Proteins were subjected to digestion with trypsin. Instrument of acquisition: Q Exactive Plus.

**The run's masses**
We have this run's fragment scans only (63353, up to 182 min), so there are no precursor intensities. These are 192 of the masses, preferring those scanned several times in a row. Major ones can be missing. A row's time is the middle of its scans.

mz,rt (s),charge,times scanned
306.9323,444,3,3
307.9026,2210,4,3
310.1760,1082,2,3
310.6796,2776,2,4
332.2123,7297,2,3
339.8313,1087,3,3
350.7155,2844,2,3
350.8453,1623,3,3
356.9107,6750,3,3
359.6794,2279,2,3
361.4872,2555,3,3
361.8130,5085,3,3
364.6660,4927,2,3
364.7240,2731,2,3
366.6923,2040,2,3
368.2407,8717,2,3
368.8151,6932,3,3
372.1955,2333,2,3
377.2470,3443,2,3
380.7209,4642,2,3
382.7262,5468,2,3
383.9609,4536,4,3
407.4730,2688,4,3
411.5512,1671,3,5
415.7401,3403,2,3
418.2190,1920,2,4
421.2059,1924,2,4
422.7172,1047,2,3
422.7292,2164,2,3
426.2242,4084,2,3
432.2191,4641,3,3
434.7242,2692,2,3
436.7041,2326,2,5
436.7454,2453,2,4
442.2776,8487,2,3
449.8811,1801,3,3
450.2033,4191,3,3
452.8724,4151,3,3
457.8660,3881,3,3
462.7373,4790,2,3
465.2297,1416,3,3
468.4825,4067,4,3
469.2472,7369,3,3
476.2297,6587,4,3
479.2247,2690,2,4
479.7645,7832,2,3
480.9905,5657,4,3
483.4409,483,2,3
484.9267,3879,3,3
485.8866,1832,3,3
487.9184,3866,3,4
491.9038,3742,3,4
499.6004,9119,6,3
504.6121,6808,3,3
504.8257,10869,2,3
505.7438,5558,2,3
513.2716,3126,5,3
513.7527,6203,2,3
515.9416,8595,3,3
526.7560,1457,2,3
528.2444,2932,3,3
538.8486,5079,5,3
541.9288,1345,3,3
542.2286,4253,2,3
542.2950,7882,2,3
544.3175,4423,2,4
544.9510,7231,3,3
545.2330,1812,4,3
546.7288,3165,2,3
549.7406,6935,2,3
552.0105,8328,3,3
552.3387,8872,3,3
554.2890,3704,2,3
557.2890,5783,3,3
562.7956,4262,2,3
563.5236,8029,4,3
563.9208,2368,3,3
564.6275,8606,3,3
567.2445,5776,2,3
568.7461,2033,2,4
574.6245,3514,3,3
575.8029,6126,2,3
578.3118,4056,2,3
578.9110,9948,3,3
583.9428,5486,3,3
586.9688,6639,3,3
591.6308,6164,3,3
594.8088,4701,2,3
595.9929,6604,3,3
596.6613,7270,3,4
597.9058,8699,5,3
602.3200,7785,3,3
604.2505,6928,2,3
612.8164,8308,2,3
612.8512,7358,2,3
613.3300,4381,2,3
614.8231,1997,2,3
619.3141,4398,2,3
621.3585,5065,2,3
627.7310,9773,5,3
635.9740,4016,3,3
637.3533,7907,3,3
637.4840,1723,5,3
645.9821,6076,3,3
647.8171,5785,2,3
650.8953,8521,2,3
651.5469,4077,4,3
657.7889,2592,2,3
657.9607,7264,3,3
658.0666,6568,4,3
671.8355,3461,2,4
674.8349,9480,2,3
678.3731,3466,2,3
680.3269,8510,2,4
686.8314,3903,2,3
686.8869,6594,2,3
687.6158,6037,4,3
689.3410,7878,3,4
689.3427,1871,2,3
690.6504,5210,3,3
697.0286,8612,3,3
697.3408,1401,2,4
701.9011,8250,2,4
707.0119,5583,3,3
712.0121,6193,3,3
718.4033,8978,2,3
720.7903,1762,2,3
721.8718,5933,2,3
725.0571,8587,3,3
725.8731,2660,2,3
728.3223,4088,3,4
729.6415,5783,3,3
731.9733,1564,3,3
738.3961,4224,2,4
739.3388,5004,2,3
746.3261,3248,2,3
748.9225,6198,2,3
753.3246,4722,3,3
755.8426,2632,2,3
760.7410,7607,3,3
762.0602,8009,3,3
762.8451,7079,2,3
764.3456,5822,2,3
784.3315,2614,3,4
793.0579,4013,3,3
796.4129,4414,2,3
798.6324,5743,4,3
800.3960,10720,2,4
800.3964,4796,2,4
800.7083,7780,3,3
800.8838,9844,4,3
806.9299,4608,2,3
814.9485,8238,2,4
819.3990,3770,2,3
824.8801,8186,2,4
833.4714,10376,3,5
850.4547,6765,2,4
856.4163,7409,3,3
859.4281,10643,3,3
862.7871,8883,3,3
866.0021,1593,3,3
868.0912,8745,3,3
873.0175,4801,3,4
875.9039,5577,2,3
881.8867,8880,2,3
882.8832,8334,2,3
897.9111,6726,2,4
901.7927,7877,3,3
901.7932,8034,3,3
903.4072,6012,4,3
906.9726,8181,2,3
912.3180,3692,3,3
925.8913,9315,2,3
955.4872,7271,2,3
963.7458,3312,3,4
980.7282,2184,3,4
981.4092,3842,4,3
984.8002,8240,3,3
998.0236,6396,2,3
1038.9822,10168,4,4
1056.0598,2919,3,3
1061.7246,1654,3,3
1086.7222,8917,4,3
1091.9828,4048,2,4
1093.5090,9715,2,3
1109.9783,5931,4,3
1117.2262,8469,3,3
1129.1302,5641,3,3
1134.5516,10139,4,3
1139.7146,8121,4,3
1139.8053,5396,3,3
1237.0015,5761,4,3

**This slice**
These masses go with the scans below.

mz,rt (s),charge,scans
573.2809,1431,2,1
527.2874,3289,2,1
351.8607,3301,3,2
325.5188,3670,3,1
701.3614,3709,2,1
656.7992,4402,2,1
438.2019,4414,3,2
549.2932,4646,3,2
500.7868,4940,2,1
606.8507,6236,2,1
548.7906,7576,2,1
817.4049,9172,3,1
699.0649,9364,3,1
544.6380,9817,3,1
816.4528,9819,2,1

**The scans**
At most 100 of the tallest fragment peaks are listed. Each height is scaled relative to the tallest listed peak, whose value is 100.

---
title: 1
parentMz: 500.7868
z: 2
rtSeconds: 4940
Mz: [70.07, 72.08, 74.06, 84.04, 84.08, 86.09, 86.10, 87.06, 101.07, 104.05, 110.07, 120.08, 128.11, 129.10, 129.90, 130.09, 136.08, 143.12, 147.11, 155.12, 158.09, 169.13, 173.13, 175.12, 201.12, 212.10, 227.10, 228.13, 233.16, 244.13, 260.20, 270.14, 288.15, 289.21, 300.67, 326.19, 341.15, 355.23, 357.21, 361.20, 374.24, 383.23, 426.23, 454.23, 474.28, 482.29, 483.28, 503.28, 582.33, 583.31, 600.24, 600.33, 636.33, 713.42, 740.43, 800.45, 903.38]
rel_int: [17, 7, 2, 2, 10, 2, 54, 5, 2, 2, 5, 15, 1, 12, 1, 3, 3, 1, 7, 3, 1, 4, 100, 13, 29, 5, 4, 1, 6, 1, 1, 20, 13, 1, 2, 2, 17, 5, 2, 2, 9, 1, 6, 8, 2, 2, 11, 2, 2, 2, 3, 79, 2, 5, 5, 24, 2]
Peaks accounted for: 147.11: y1 +K | 260.20: y2 +L | 374.24: y3 +N | 503.28: y4 +E | 600.33: y5 +P | 300.67: y5 2+ | 713.42: y6 +I | 357.21: y6 2+ | 800.45: y7 +S | 201.12: b2 +SL | 288.15: b3 +S | 129.10: y1-H2O | 130.09: y1-NH3 | 582.33: y5-H2O | 583.31: y5-NH3 | 270.14: b3-H2O | 383.23: b4-H2O | 173.13: a2 | 227.10: internal-PE | 228.13: internal-NL | 341.15: internal-PEN | 454.23: internal-IPEN | 70.07: Imm-P | 84.04: Imm-E-H2O | 84.08: Imm-K-NH3 | 86.10: Imm-L/I | 87.06: Imm-N
Best hit: SLSIPENLK
Est. probability: 99%
Also possible: none in contention

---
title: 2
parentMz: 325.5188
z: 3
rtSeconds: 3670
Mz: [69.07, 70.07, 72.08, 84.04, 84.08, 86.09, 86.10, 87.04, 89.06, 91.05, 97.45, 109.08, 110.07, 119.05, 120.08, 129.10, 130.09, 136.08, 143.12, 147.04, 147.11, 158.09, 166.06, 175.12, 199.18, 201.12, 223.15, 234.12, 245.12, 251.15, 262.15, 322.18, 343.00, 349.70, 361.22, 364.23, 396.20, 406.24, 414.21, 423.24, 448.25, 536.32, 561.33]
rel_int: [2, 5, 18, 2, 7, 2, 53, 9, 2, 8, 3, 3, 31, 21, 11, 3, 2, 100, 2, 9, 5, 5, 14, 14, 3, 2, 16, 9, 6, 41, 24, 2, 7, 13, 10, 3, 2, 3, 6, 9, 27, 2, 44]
Peaks accounted for: 175.12: y1 +R | 262.15: y2 +S | 361.22: y3 +V | 448.25: y4 +S | 561.33: y5 +L | 349.70: y6 2+ +H | 406.24: y7 2+ +L | 414.21: b3 +YLH | 158.09: y1-NH3 | 245.12: y2-NH3 | 396.20: b3-H2O | 201.12: internal-LS | 223.15: internal-LH-CO | 251.15: internal-LH | 364.23: internal-LHL | 72.08: Imm-V | 86.10: Imm-L/I | 110.07: Imm-H | 136.08: Imm-Y
Best hit: YLHLSVSR
Est. probability: 99%
Also possible: none in contention

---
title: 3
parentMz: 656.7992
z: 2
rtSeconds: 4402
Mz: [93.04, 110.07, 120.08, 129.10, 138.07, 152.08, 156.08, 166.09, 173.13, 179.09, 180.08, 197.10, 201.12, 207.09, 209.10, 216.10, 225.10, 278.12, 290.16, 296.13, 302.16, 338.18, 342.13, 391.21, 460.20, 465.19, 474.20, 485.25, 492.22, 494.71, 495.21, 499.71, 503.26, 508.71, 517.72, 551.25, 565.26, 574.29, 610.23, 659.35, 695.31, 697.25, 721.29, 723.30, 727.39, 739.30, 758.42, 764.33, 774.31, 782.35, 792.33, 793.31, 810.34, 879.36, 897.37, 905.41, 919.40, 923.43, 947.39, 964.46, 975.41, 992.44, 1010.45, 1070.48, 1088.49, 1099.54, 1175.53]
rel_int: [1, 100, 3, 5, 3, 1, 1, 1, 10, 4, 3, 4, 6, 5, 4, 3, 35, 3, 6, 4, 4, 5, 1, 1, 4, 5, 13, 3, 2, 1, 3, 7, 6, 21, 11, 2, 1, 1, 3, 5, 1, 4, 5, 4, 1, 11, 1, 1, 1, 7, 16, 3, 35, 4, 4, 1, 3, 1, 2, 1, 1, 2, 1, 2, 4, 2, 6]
Peaks accounted for: 166.09: y1 +F | 503.26: y4 +HSI | 574.29: y5 +A | 975.41: y9 | 1088.49: y10 +L | 1175.53: y11 +S | 225.10: b2 +HS | 338.18: b3 +L | 739.30: b7 | 810.34: b8 +A | 947.39: b9 +H | 474.20: b9 2+ | 517.72: b10 2+ +S | 485.25: y4-H2O | 1070.48: y10-H2O | 207.09: b2-H2O | 492.22: b5-H2O | 721.29: b7-H2O | 792.33: b8-H2O | 793.31: b8-NH3 | 465.19: b9-H2O 2+ | 508.71: b10-H2O 2+ | 565.26: b11-H2O 2+ | 197.10: a2 | 782.35: a8 | 919.40: a9 | 173.13: internal-SL-CO | 201.12: internal-SL | 209.10: internal-AH | 278.12: internal-AHS-H2O | 296.13: internal-AHS | 110.07: Imm-H | 120.08: Imm-F
Best hit: HSLGDNDAHSIF
Est. probability: 99%
Also possible: none in contention

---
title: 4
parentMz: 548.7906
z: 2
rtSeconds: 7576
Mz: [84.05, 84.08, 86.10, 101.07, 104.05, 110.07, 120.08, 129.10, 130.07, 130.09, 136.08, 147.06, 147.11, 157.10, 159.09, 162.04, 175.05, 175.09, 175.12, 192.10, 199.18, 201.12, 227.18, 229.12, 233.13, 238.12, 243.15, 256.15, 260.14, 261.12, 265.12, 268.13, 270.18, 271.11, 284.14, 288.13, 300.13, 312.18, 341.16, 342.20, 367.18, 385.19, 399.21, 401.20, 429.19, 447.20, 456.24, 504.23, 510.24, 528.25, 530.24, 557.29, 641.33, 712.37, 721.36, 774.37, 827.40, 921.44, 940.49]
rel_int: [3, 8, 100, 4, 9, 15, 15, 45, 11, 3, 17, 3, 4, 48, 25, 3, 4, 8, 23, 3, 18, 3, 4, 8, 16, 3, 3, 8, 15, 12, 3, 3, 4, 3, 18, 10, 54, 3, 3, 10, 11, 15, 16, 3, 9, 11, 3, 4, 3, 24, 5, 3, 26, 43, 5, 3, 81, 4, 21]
Peaks accounted for: 175.12: y1 +R | 312.18: y2 +H | 399.21: y3 +S | 528.25: y4 +E | 641.33: y5 +L | 712.37: y6 +A | 827.40: y7 +D | 940.49: y8 +I | 157.10: b1 +(+43.01)-L | 270.18: b2 +I | 456.24: b4 +DA | 510.24: y4-H2O | 129.10: a1 | 201.12: internal-ID-CO | 229.12: internal-ID | 84.05: Imm-E-H2O | 86.10: Imm-L/I | 110.07: Imm-H
Best hit: (+43.01)-LIDALESHR
Est. probability: 90%
Also possible: none in contention

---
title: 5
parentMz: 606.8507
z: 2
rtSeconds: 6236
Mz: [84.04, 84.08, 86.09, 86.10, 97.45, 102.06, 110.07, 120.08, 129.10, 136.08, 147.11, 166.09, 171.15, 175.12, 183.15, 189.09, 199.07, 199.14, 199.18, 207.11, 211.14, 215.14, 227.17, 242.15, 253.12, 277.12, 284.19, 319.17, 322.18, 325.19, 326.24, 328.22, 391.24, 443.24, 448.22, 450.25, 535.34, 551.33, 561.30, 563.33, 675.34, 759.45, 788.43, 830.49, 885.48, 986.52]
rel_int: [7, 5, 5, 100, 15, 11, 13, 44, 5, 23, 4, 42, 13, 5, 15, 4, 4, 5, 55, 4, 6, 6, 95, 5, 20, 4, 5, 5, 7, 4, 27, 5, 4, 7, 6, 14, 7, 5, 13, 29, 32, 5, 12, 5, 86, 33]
Peaks accounted for: 175.12: y1 +R | 319.17: y3 +GS | 448.22: y4 +E | 561.30: y5 +L | 675.34: y6 +N | 788.43: y7 +L | 885.48: y8 +P | 443.24: y8 2+ | 986.52: y9 +T | 227.17: b2 +IL | 328.22: b3 +T | 199.18: a2 | 183.15: internal-PL-CO | 211.14: internal-PL | 215.14: internal-LT | 325.19: internal-PLN | 84.04: Imm-E-H2O | 86.10: Imm-L/I | 102.06: Imm-E
Best hit: ILTPLNLEGSR
Est. probability: 99%
Also possible: none in contention

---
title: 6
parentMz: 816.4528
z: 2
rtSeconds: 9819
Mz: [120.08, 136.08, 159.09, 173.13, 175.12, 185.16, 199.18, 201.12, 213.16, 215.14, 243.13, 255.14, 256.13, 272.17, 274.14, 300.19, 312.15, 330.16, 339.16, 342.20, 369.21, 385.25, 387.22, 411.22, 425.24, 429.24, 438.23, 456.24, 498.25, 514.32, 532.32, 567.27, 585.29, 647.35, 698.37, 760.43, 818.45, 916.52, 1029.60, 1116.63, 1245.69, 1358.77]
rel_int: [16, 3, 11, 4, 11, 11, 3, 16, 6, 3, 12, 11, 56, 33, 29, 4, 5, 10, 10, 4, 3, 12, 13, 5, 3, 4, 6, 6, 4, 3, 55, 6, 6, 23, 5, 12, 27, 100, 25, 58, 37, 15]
Peaks accounted for: 175.12: y1 +R | 272.17: y2 +P | 385.25: y3 +L | 532.32: y4 +F | 647.35: y5 +D | 760.43: y6 +L | 916.52: y8 +VG | 1029.60: y9 +I | 1116.63: y10 +S | 1245.69: y11 +E | 1358.77: y12 +L | 274.14: b3 +SSV | 387.22: b4 +L | 255.14: y2-NH3 | 256.13: b3-H2O | 369.21: b4-H2O | 498.25: b5-H2O | 585.29: b6-H2O | 698.37: b7-H2O | 173.13: internal-SI-CO | 185.16: internal-VL-CO | 201.12: internal-SI | 213.16: internal-VL | 215.14: internal-LE-CO | 243.13: internal-LE | 300.19: internal-SVL | 312.15: internal-LES-H2O | 330.16: internal-LES | 342.20: internal-VLE | 120.08: Imm-F
Best hit: SSVLESIVGLDFLPR
Est. probability: 99%
Also possible: none in contention

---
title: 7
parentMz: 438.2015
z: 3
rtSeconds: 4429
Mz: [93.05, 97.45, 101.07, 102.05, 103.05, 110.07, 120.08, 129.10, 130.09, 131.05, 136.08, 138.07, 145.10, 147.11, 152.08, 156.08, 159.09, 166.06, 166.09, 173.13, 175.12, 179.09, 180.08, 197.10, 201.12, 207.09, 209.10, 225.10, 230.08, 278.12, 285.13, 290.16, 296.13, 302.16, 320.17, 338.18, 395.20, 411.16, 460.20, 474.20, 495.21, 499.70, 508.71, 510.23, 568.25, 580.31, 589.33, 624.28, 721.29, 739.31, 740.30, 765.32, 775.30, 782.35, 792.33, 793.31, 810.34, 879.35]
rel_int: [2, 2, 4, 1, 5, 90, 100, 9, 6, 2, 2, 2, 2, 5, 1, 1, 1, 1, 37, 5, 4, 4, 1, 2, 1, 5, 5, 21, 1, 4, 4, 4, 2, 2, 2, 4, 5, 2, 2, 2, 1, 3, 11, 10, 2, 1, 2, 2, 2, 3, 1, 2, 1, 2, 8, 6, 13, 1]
Same neutral mass as scan 3, at another charge and at about the same time. Shared peaks include scan 3's b2, b3, b8, b9 2+ and y1.
Peaks accounted for: 166.09: y1 +F | 225.10: b2 +HS | 338.18: b3 +L | 395.20: b4 +G | 510.23: b5 +D | 624.28: b6 +N | 810.34: b8 +DA | 474.20: b9 2+ +H | 207.09: b2-H2O | 320.17: b3-H2O | 721.29: b7-H2O | 792.33: b8-H2O | 793.31: b8-NH3 | 508.71: b10-H2O 2+ | 197.10: a2 | 782.35: a8 | 173.13: internal-SL-CO | 201.12: internal-SL | 209.10: internal-AH | 230.08: internal-DN | 278.12: internal-AHS-H2O | 296.13: internal-AHS | 411.16: internal-DAHS | 110.07: Imm-H | 120.08: Imm-F
Best hit: HSLGDNDAHSIF
Est. probability: 99%
Also possible: none in contention

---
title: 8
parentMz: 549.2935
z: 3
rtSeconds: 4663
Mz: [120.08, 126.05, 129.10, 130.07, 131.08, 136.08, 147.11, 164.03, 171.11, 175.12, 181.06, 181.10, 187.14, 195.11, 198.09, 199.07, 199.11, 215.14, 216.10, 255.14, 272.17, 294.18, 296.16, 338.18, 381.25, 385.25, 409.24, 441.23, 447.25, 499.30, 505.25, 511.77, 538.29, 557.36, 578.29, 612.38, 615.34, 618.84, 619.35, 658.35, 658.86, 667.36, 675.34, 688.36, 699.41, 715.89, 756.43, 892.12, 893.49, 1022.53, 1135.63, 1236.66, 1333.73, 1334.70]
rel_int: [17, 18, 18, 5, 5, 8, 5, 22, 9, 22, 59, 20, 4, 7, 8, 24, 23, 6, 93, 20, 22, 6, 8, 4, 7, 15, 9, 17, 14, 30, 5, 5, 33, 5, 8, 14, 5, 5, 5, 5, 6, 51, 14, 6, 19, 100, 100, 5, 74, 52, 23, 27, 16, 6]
Peaks accounted for: 175.12: y1 +R | 272.17: y2 +P | 385.25: y3 +L | 499.30: y4 +N | 612.38: y5 +I | 699.41: y6 +S | 756.43: y7 +G | 893.49: y8 +H | 447.25: y8 2+ | 1022.53: y9 +E | 511.77: y9 2+ | 1135.63: y10 +I | 1236.66: y11 +T | 618.84: y11 2+ | 1333.73: y12 +P | 667.36: y12 2+ | 715.89: y13 2+ +P | 216.10: b2 +SQ | 255.14: y2-NH3 | 658.35: y12-H2O 2+ | 658.86: y12-NH3 2+ | 198.09: b2-H2O | 199.07: b2-NH3 | 171.11: internal-PT-CO | 181.10: internal-PT-H2O | 187.14: internal-TI-CO | 195.11: internal-PP | 199.11: internal-PT | 215.14: internal-TI | 296.16: internal-PPT | 409.24: internal-PPTI | 441.23: internal-PTIE | 538.29: internal-PPTIE | 578.29: internal-PTIEH | 675.34: internal-PPTIEH
Best hit: SQPPTIEHGSINLPR
Est. probability: 99%
Also possible: none in contention

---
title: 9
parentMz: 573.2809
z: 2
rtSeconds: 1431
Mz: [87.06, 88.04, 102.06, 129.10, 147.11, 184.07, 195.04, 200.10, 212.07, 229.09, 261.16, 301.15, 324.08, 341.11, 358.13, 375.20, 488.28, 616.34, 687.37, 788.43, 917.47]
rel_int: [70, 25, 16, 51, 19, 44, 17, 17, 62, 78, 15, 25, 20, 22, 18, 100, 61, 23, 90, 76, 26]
Peaks accounted for: 147.11: y1 +K | 261.16: y2 +N | 375.20: y3 +N | 488.28: y4 +I | 616.34: y5 +Q | 687.37: y6 +A | 788.43: y7 +T | 917.47: y8 +E | 229.09: b2 +NN | 358.13: b3 +E | 129.10: y1-H2O | 212.07: b2-NH3 | 341.11: b3-NH3 | 87.06: a1 | 200.10: internal-AQ | 301.15: internal-TAQ | 102.06: Imm-E
Best hit: NNETAQINNK
Est. probability: 99%
Also possible: none in contention

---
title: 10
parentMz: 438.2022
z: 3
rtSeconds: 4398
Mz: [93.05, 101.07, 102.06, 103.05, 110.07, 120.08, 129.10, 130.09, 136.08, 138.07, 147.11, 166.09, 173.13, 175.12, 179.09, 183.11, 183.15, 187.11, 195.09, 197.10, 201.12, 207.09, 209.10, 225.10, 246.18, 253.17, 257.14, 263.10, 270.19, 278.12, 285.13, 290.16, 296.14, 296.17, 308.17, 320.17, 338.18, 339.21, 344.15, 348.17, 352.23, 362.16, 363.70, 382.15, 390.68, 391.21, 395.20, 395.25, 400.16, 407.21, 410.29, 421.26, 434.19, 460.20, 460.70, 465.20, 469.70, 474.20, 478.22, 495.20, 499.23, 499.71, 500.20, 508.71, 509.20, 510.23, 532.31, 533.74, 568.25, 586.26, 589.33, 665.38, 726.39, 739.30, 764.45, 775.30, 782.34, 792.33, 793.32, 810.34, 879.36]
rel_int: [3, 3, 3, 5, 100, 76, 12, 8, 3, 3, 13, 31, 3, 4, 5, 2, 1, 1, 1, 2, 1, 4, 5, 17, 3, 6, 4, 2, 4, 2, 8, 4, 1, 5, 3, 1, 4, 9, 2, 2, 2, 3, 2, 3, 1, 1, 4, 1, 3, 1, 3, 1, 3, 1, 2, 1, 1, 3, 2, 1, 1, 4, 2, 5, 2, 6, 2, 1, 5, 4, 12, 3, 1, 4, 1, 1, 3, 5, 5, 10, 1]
Same neutral mass as scan 3, in a different charge state and at about the same time. Recurring here: that scan's b2, b3, b7, b8, b9 2+ and y1.
Peaks accounted for: 166.09: y1 +F | 225.10: b2 +HS | 338.18: b3 +L | 395.20: b4 +G | 510.23: b5 +D | 739.30: b7 +ND | 810.34: b8 +A | 474.20: b9 2+ +H | 207.09: b2-H2O | 320.17: b3-H2O | 792.33: b8-H2O | 465.20: b9-H2O 2+ | 508.71: b10-H2O 2+ | 509.20: b10-NH3 2+ | 197.10: a2 | 782.34: a8 | 173.13: internal-SL-CO | 183.11: internal-SL-H2O | 201.12: internal-SL | 209.10: internal-AH | 278.12: internal-AHS-H2O | 296.14: internal-AHS | 110.07: Imm-H | 120.08: Imm-F
Best hit: HSLGDNDAHSIF
Est. probability: 99%
Also possible: none in contention

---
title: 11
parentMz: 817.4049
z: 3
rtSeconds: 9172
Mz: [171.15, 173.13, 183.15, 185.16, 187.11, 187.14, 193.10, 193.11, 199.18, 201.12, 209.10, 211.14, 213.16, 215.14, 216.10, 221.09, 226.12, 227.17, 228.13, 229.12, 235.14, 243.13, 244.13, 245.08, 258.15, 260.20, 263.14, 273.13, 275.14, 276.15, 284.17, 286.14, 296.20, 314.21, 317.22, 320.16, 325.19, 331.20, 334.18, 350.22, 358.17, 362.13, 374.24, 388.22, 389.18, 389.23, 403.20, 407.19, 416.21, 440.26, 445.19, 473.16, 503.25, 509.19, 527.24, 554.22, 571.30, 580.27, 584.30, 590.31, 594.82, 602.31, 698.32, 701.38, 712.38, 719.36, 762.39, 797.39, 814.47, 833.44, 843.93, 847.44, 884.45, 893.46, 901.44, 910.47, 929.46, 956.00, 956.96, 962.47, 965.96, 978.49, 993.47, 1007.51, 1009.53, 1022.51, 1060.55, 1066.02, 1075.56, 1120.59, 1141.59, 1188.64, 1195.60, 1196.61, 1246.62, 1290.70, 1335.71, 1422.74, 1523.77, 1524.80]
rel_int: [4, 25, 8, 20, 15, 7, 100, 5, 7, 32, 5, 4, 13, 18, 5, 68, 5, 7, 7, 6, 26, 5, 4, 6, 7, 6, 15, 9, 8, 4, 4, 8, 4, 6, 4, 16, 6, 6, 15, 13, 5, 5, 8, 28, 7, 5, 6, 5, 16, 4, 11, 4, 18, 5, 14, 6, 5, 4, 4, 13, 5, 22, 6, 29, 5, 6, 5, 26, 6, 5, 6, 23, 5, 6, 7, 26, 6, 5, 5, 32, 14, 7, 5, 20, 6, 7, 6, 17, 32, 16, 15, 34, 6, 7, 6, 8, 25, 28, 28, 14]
Peaks accounted for: 260.20: y2 +IK | 374.24: y3 +N | 590.31: y5 +SE | 719.36: y6 +E | 847.44: y7 +K | 962.47: y8 +D | 1075.56: y9 +I | 1188.64: y10 +L | 594.82: y10 2+ | 1335.71: y11 +F | 1422.74: y12 +S | 762.39: y13 2+ +T | 843.93: y14 2+ +Y | 901.44: y15 2+ +D | 965.96: y16 2+ +E | 1022.51: y17 2+ +L | 1066.02: y18 2+ +S | 221.09: b2 +GY | 320.16: b3 +V | 407.19: b4 +S | 956.96: y16-H2O 2+ | 389.18: b4-H2O | 193.10: a2 | 509.19: internal-EDYT
Best hit: GYVSLEDYTSFLIDKESENIK
Est. probability: 99%
Also possible: none in contention

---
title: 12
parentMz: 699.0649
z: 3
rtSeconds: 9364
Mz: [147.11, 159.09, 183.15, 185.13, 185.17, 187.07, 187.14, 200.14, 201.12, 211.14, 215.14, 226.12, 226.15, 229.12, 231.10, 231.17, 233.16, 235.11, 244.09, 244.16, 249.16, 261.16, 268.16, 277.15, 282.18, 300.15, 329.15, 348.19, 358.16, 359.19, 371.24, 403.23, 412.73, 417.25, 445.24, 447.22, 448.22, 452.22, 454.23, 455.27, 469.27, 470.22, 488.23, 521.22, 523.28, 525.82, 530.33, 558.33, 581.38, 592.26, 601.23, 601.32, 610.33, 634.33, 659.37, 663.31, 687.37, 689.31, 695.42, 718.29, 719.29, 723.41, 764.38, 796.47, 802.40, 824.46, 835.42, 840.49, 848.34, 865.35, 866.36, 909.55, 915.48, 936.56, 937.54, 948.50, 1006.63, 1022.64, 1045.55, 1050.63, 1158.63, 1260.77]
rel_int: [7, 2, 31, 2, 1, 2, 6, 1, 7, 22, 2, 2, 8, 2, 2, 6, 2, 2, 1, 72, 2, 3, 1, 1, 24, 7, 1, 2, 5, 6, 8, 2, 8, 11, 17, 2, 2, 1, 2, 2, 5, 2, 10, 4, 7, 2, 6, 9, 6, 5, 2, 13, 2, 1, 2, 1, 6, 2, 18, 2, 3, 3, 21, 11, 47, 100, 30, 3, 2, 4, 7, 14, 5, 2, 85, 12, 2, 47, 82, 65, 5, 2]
Peaks accounted for: 147.11: y1 +K | 244.16: y2 +P | 359.19: y3 +D | 488.23: y4 +E | 601.32: y5 +I | 764.38: y6 +Y | 835.42: y7 +A | 948.50: y8 +L | 1045.55: y9 +P | 523.28: y9 2+ | 1158.63: y10 +L | 215.14: b2 +TL | 371.24: b3 +R | 581.38: b5 +PL | 695.42: b6 +N | 824.46: b7 +E | 412.73: b7 2+ | 937.54: b8 +L | 469.27: b8 2+ | 1050.63: b9 +L | 525.82: b9 2+ | 1260.77: b11 +PL | 226.15: y2-H2O | 470.22: y4-H2O | 187.14: a2 | 796.47: a7 | 909.55: a8 | 1022.64: a9 | 183.15: internal-PL-CO | 185.13: internal-LA | 211.14: internal-PL | 235.11: internal-AY | 249.16: internal-YI-CO | 277.15: internal-YI | 282.18: internal-PLA | 348.19: internal-LAY | 358.16: internal-IED | 445.24: internal-PLAY | 454.23: internal-PLNE | 521.22: internal-YIED | 558.33: internal-PLAYI | 687.37: internal-PLAYIE
Best hit: TLRPLNELLPLAYIEDPK
Est. probability: 99%
Also possible: none in contention

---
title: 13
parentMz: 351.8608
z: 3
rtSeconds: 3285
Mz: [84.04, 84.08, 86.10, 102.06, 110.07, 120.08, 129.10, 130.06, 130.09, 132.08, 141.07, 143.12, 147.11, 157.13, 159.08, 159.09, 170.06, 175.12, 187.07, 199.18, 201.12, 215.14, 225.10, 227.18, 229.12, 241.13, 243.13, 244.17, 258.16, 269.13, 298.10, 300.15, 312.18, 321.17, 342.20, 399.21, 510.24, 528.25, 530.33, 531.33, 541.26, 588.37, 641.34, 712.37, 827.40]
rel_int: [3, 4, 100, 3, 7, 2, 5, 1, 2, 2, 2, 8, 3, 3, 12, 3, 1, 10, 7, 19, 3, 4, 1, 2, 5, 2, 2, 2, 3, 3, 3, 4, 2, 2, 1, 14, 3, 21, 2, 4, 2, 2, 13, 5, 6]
Relative to scan 4, the neutral mass is about 43.01 Da lighter. Recurring here: that scan's y1, y2, y3, y4, y5, y6 and y7. Shifted by that mass: that scan's b2 to 227.18.
Peaks accounted for: 175.12: y1 +R | 312.18: y2 +H | 399.21: y3 +S | 528.25: y4 +E | 641.34: y5 +L | 321.17: y5 2+ | 712.37: y6 +A | 827.40: y7 +D | 227.18: b2 +LI | 342.20: b3 +D | 510.24: y4-H2O | 199.18: a2 | 159.08: internal-DA-CO | 187.07: internal-DA | 201.12: internal-ID-CO | 215.14: internal-LE-CO | 225.10: internal-SH | 229.12: internal-ID | 243.13: internal-LE | 300.15: internal-IDA | 84.04: Imm-E-H2O | 86.10: Imm-L/I | 102.06: Imm-E | 110.07: Imm-H
Best hit: LIDALESHR
Est. probability: 99%
Also possible: none in contention

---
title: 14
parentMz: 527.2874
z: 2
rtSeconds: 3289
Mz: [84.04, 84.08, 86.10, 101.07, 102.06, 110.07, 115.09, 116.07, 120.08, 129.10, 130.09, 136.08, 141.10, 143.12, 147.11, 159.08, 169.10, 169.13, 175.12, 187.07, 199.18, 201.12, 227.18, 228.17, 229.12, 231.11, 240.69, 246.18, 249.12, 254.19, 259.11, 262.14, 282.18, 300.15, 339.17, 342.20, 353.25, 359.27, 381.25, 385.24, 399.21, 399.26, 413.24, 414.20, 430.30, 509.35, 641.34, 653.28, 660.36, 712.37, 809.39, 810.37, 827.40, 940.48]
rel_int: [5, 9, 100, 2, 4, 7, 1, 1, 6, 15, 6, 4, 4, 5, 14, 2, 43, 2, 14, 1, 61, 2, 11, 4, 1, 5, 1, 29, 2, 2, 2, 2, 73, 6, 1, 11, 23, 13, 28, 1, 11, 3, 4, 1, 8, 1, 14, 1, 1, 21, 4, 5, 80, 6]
The same neutral mass as scan 13, at another charge and at about the same time. Recurring here: scan 13's b2, b3, y1, y3, y5, y6 and y7.
Peaks accounted for: 175.12: y1 +R | 399.21: y3 +SH | 641.34: y5 +LE | 712.37: y6 +A | 827.40: y7 +D | 414.20: y7 2+ | 940.48: y8 +I | 227.18: b2 +LI | 342.20: b3 +D | 413.24: b4 +A | 809.39: y7-H2O | 810.37: y7-NH3 | 199.18: a2 | 385.24: a4 | 159.08: internal-DA-CO | 187.07: internal-DA | 201.12: internal-ID-CO | 229.12: internal-ID | 300.15: internal-IDA | 84.04: Imm-E-H2O | 86.10: Imm-L/I | 102.06: Imm-E | 110.07: Imm-H
Best hit: LIDALESHR
Est. probability: 99%
Also possible: none in contention

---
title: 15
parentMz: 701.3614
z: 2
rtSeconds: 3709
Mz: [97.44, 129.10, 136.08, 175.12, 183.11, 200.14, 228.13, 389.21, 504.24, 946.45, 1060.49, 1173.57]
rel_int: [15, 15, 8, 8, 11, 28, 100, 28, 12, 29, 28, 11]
Peaks accounted for: 389.21: y4 | 504.24: y5 +D | 946.45: y9 | 1060.49: y10 +N | 228.13: b2 +IN | 129.10: y1-H2O | 200.14: a2
Best hit: ININTNNIDGNAK as its M+1 isotope
Est. probability: 90%
Also possible: none in contention

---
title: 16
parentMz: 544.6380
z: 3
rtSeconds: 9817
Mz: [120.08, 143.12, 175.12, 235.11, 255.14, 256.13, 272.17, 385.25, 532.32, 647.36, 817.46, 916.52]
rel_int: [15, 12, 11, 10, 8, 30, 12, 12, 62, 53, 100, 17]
Same neutral mass as scan 6, at another charge and at about the same time. Recurring here: that scan's y1, y2, y3, y4, y5 and y8.
Peaks accounted for: 175.12: y1 +R | 272.17: y2 +P | 385.25: y3 +L | 532.32: y4 +F | 647.36: y5 +D | 817.46: y7 +GL | 916.52: y8 +V | 255.14: y2-NH3 | 256.13: b3-H2O | 120.08: Imm-F
Best hit: SSVLESIVGLDFLPR
Est. probability: 99%
Also possible: none in contention

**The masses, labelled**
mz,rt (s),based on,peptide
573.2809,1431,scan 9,NNETAQINNK
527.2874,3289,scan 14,LIDALESHR
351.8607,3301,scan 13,LIDALESHR
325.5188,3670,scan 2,YLHLSVSR
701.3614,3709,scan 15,ININTNNIDGNAK as its M+1 isotope
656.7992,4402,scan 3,HSLGDNDAHSIF
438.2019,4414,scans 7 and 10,HSLGDNDAHSIF
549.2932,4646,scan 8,SQPPTIEHGSINLPR
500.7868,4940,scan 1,SLSIPENLK
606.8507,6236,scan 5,ILTPLNLEGSR
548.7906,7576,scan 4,(+43.01)-LIDALESHR
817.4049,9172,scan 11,GYVSLEDYTSFLIDKESENIK
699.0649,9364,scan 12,TLRPLNELLPLAYIEDPK
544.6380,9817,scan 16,SSVLESIVGLDFLPR
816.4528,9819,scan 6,SSVLESIVGLDFLPR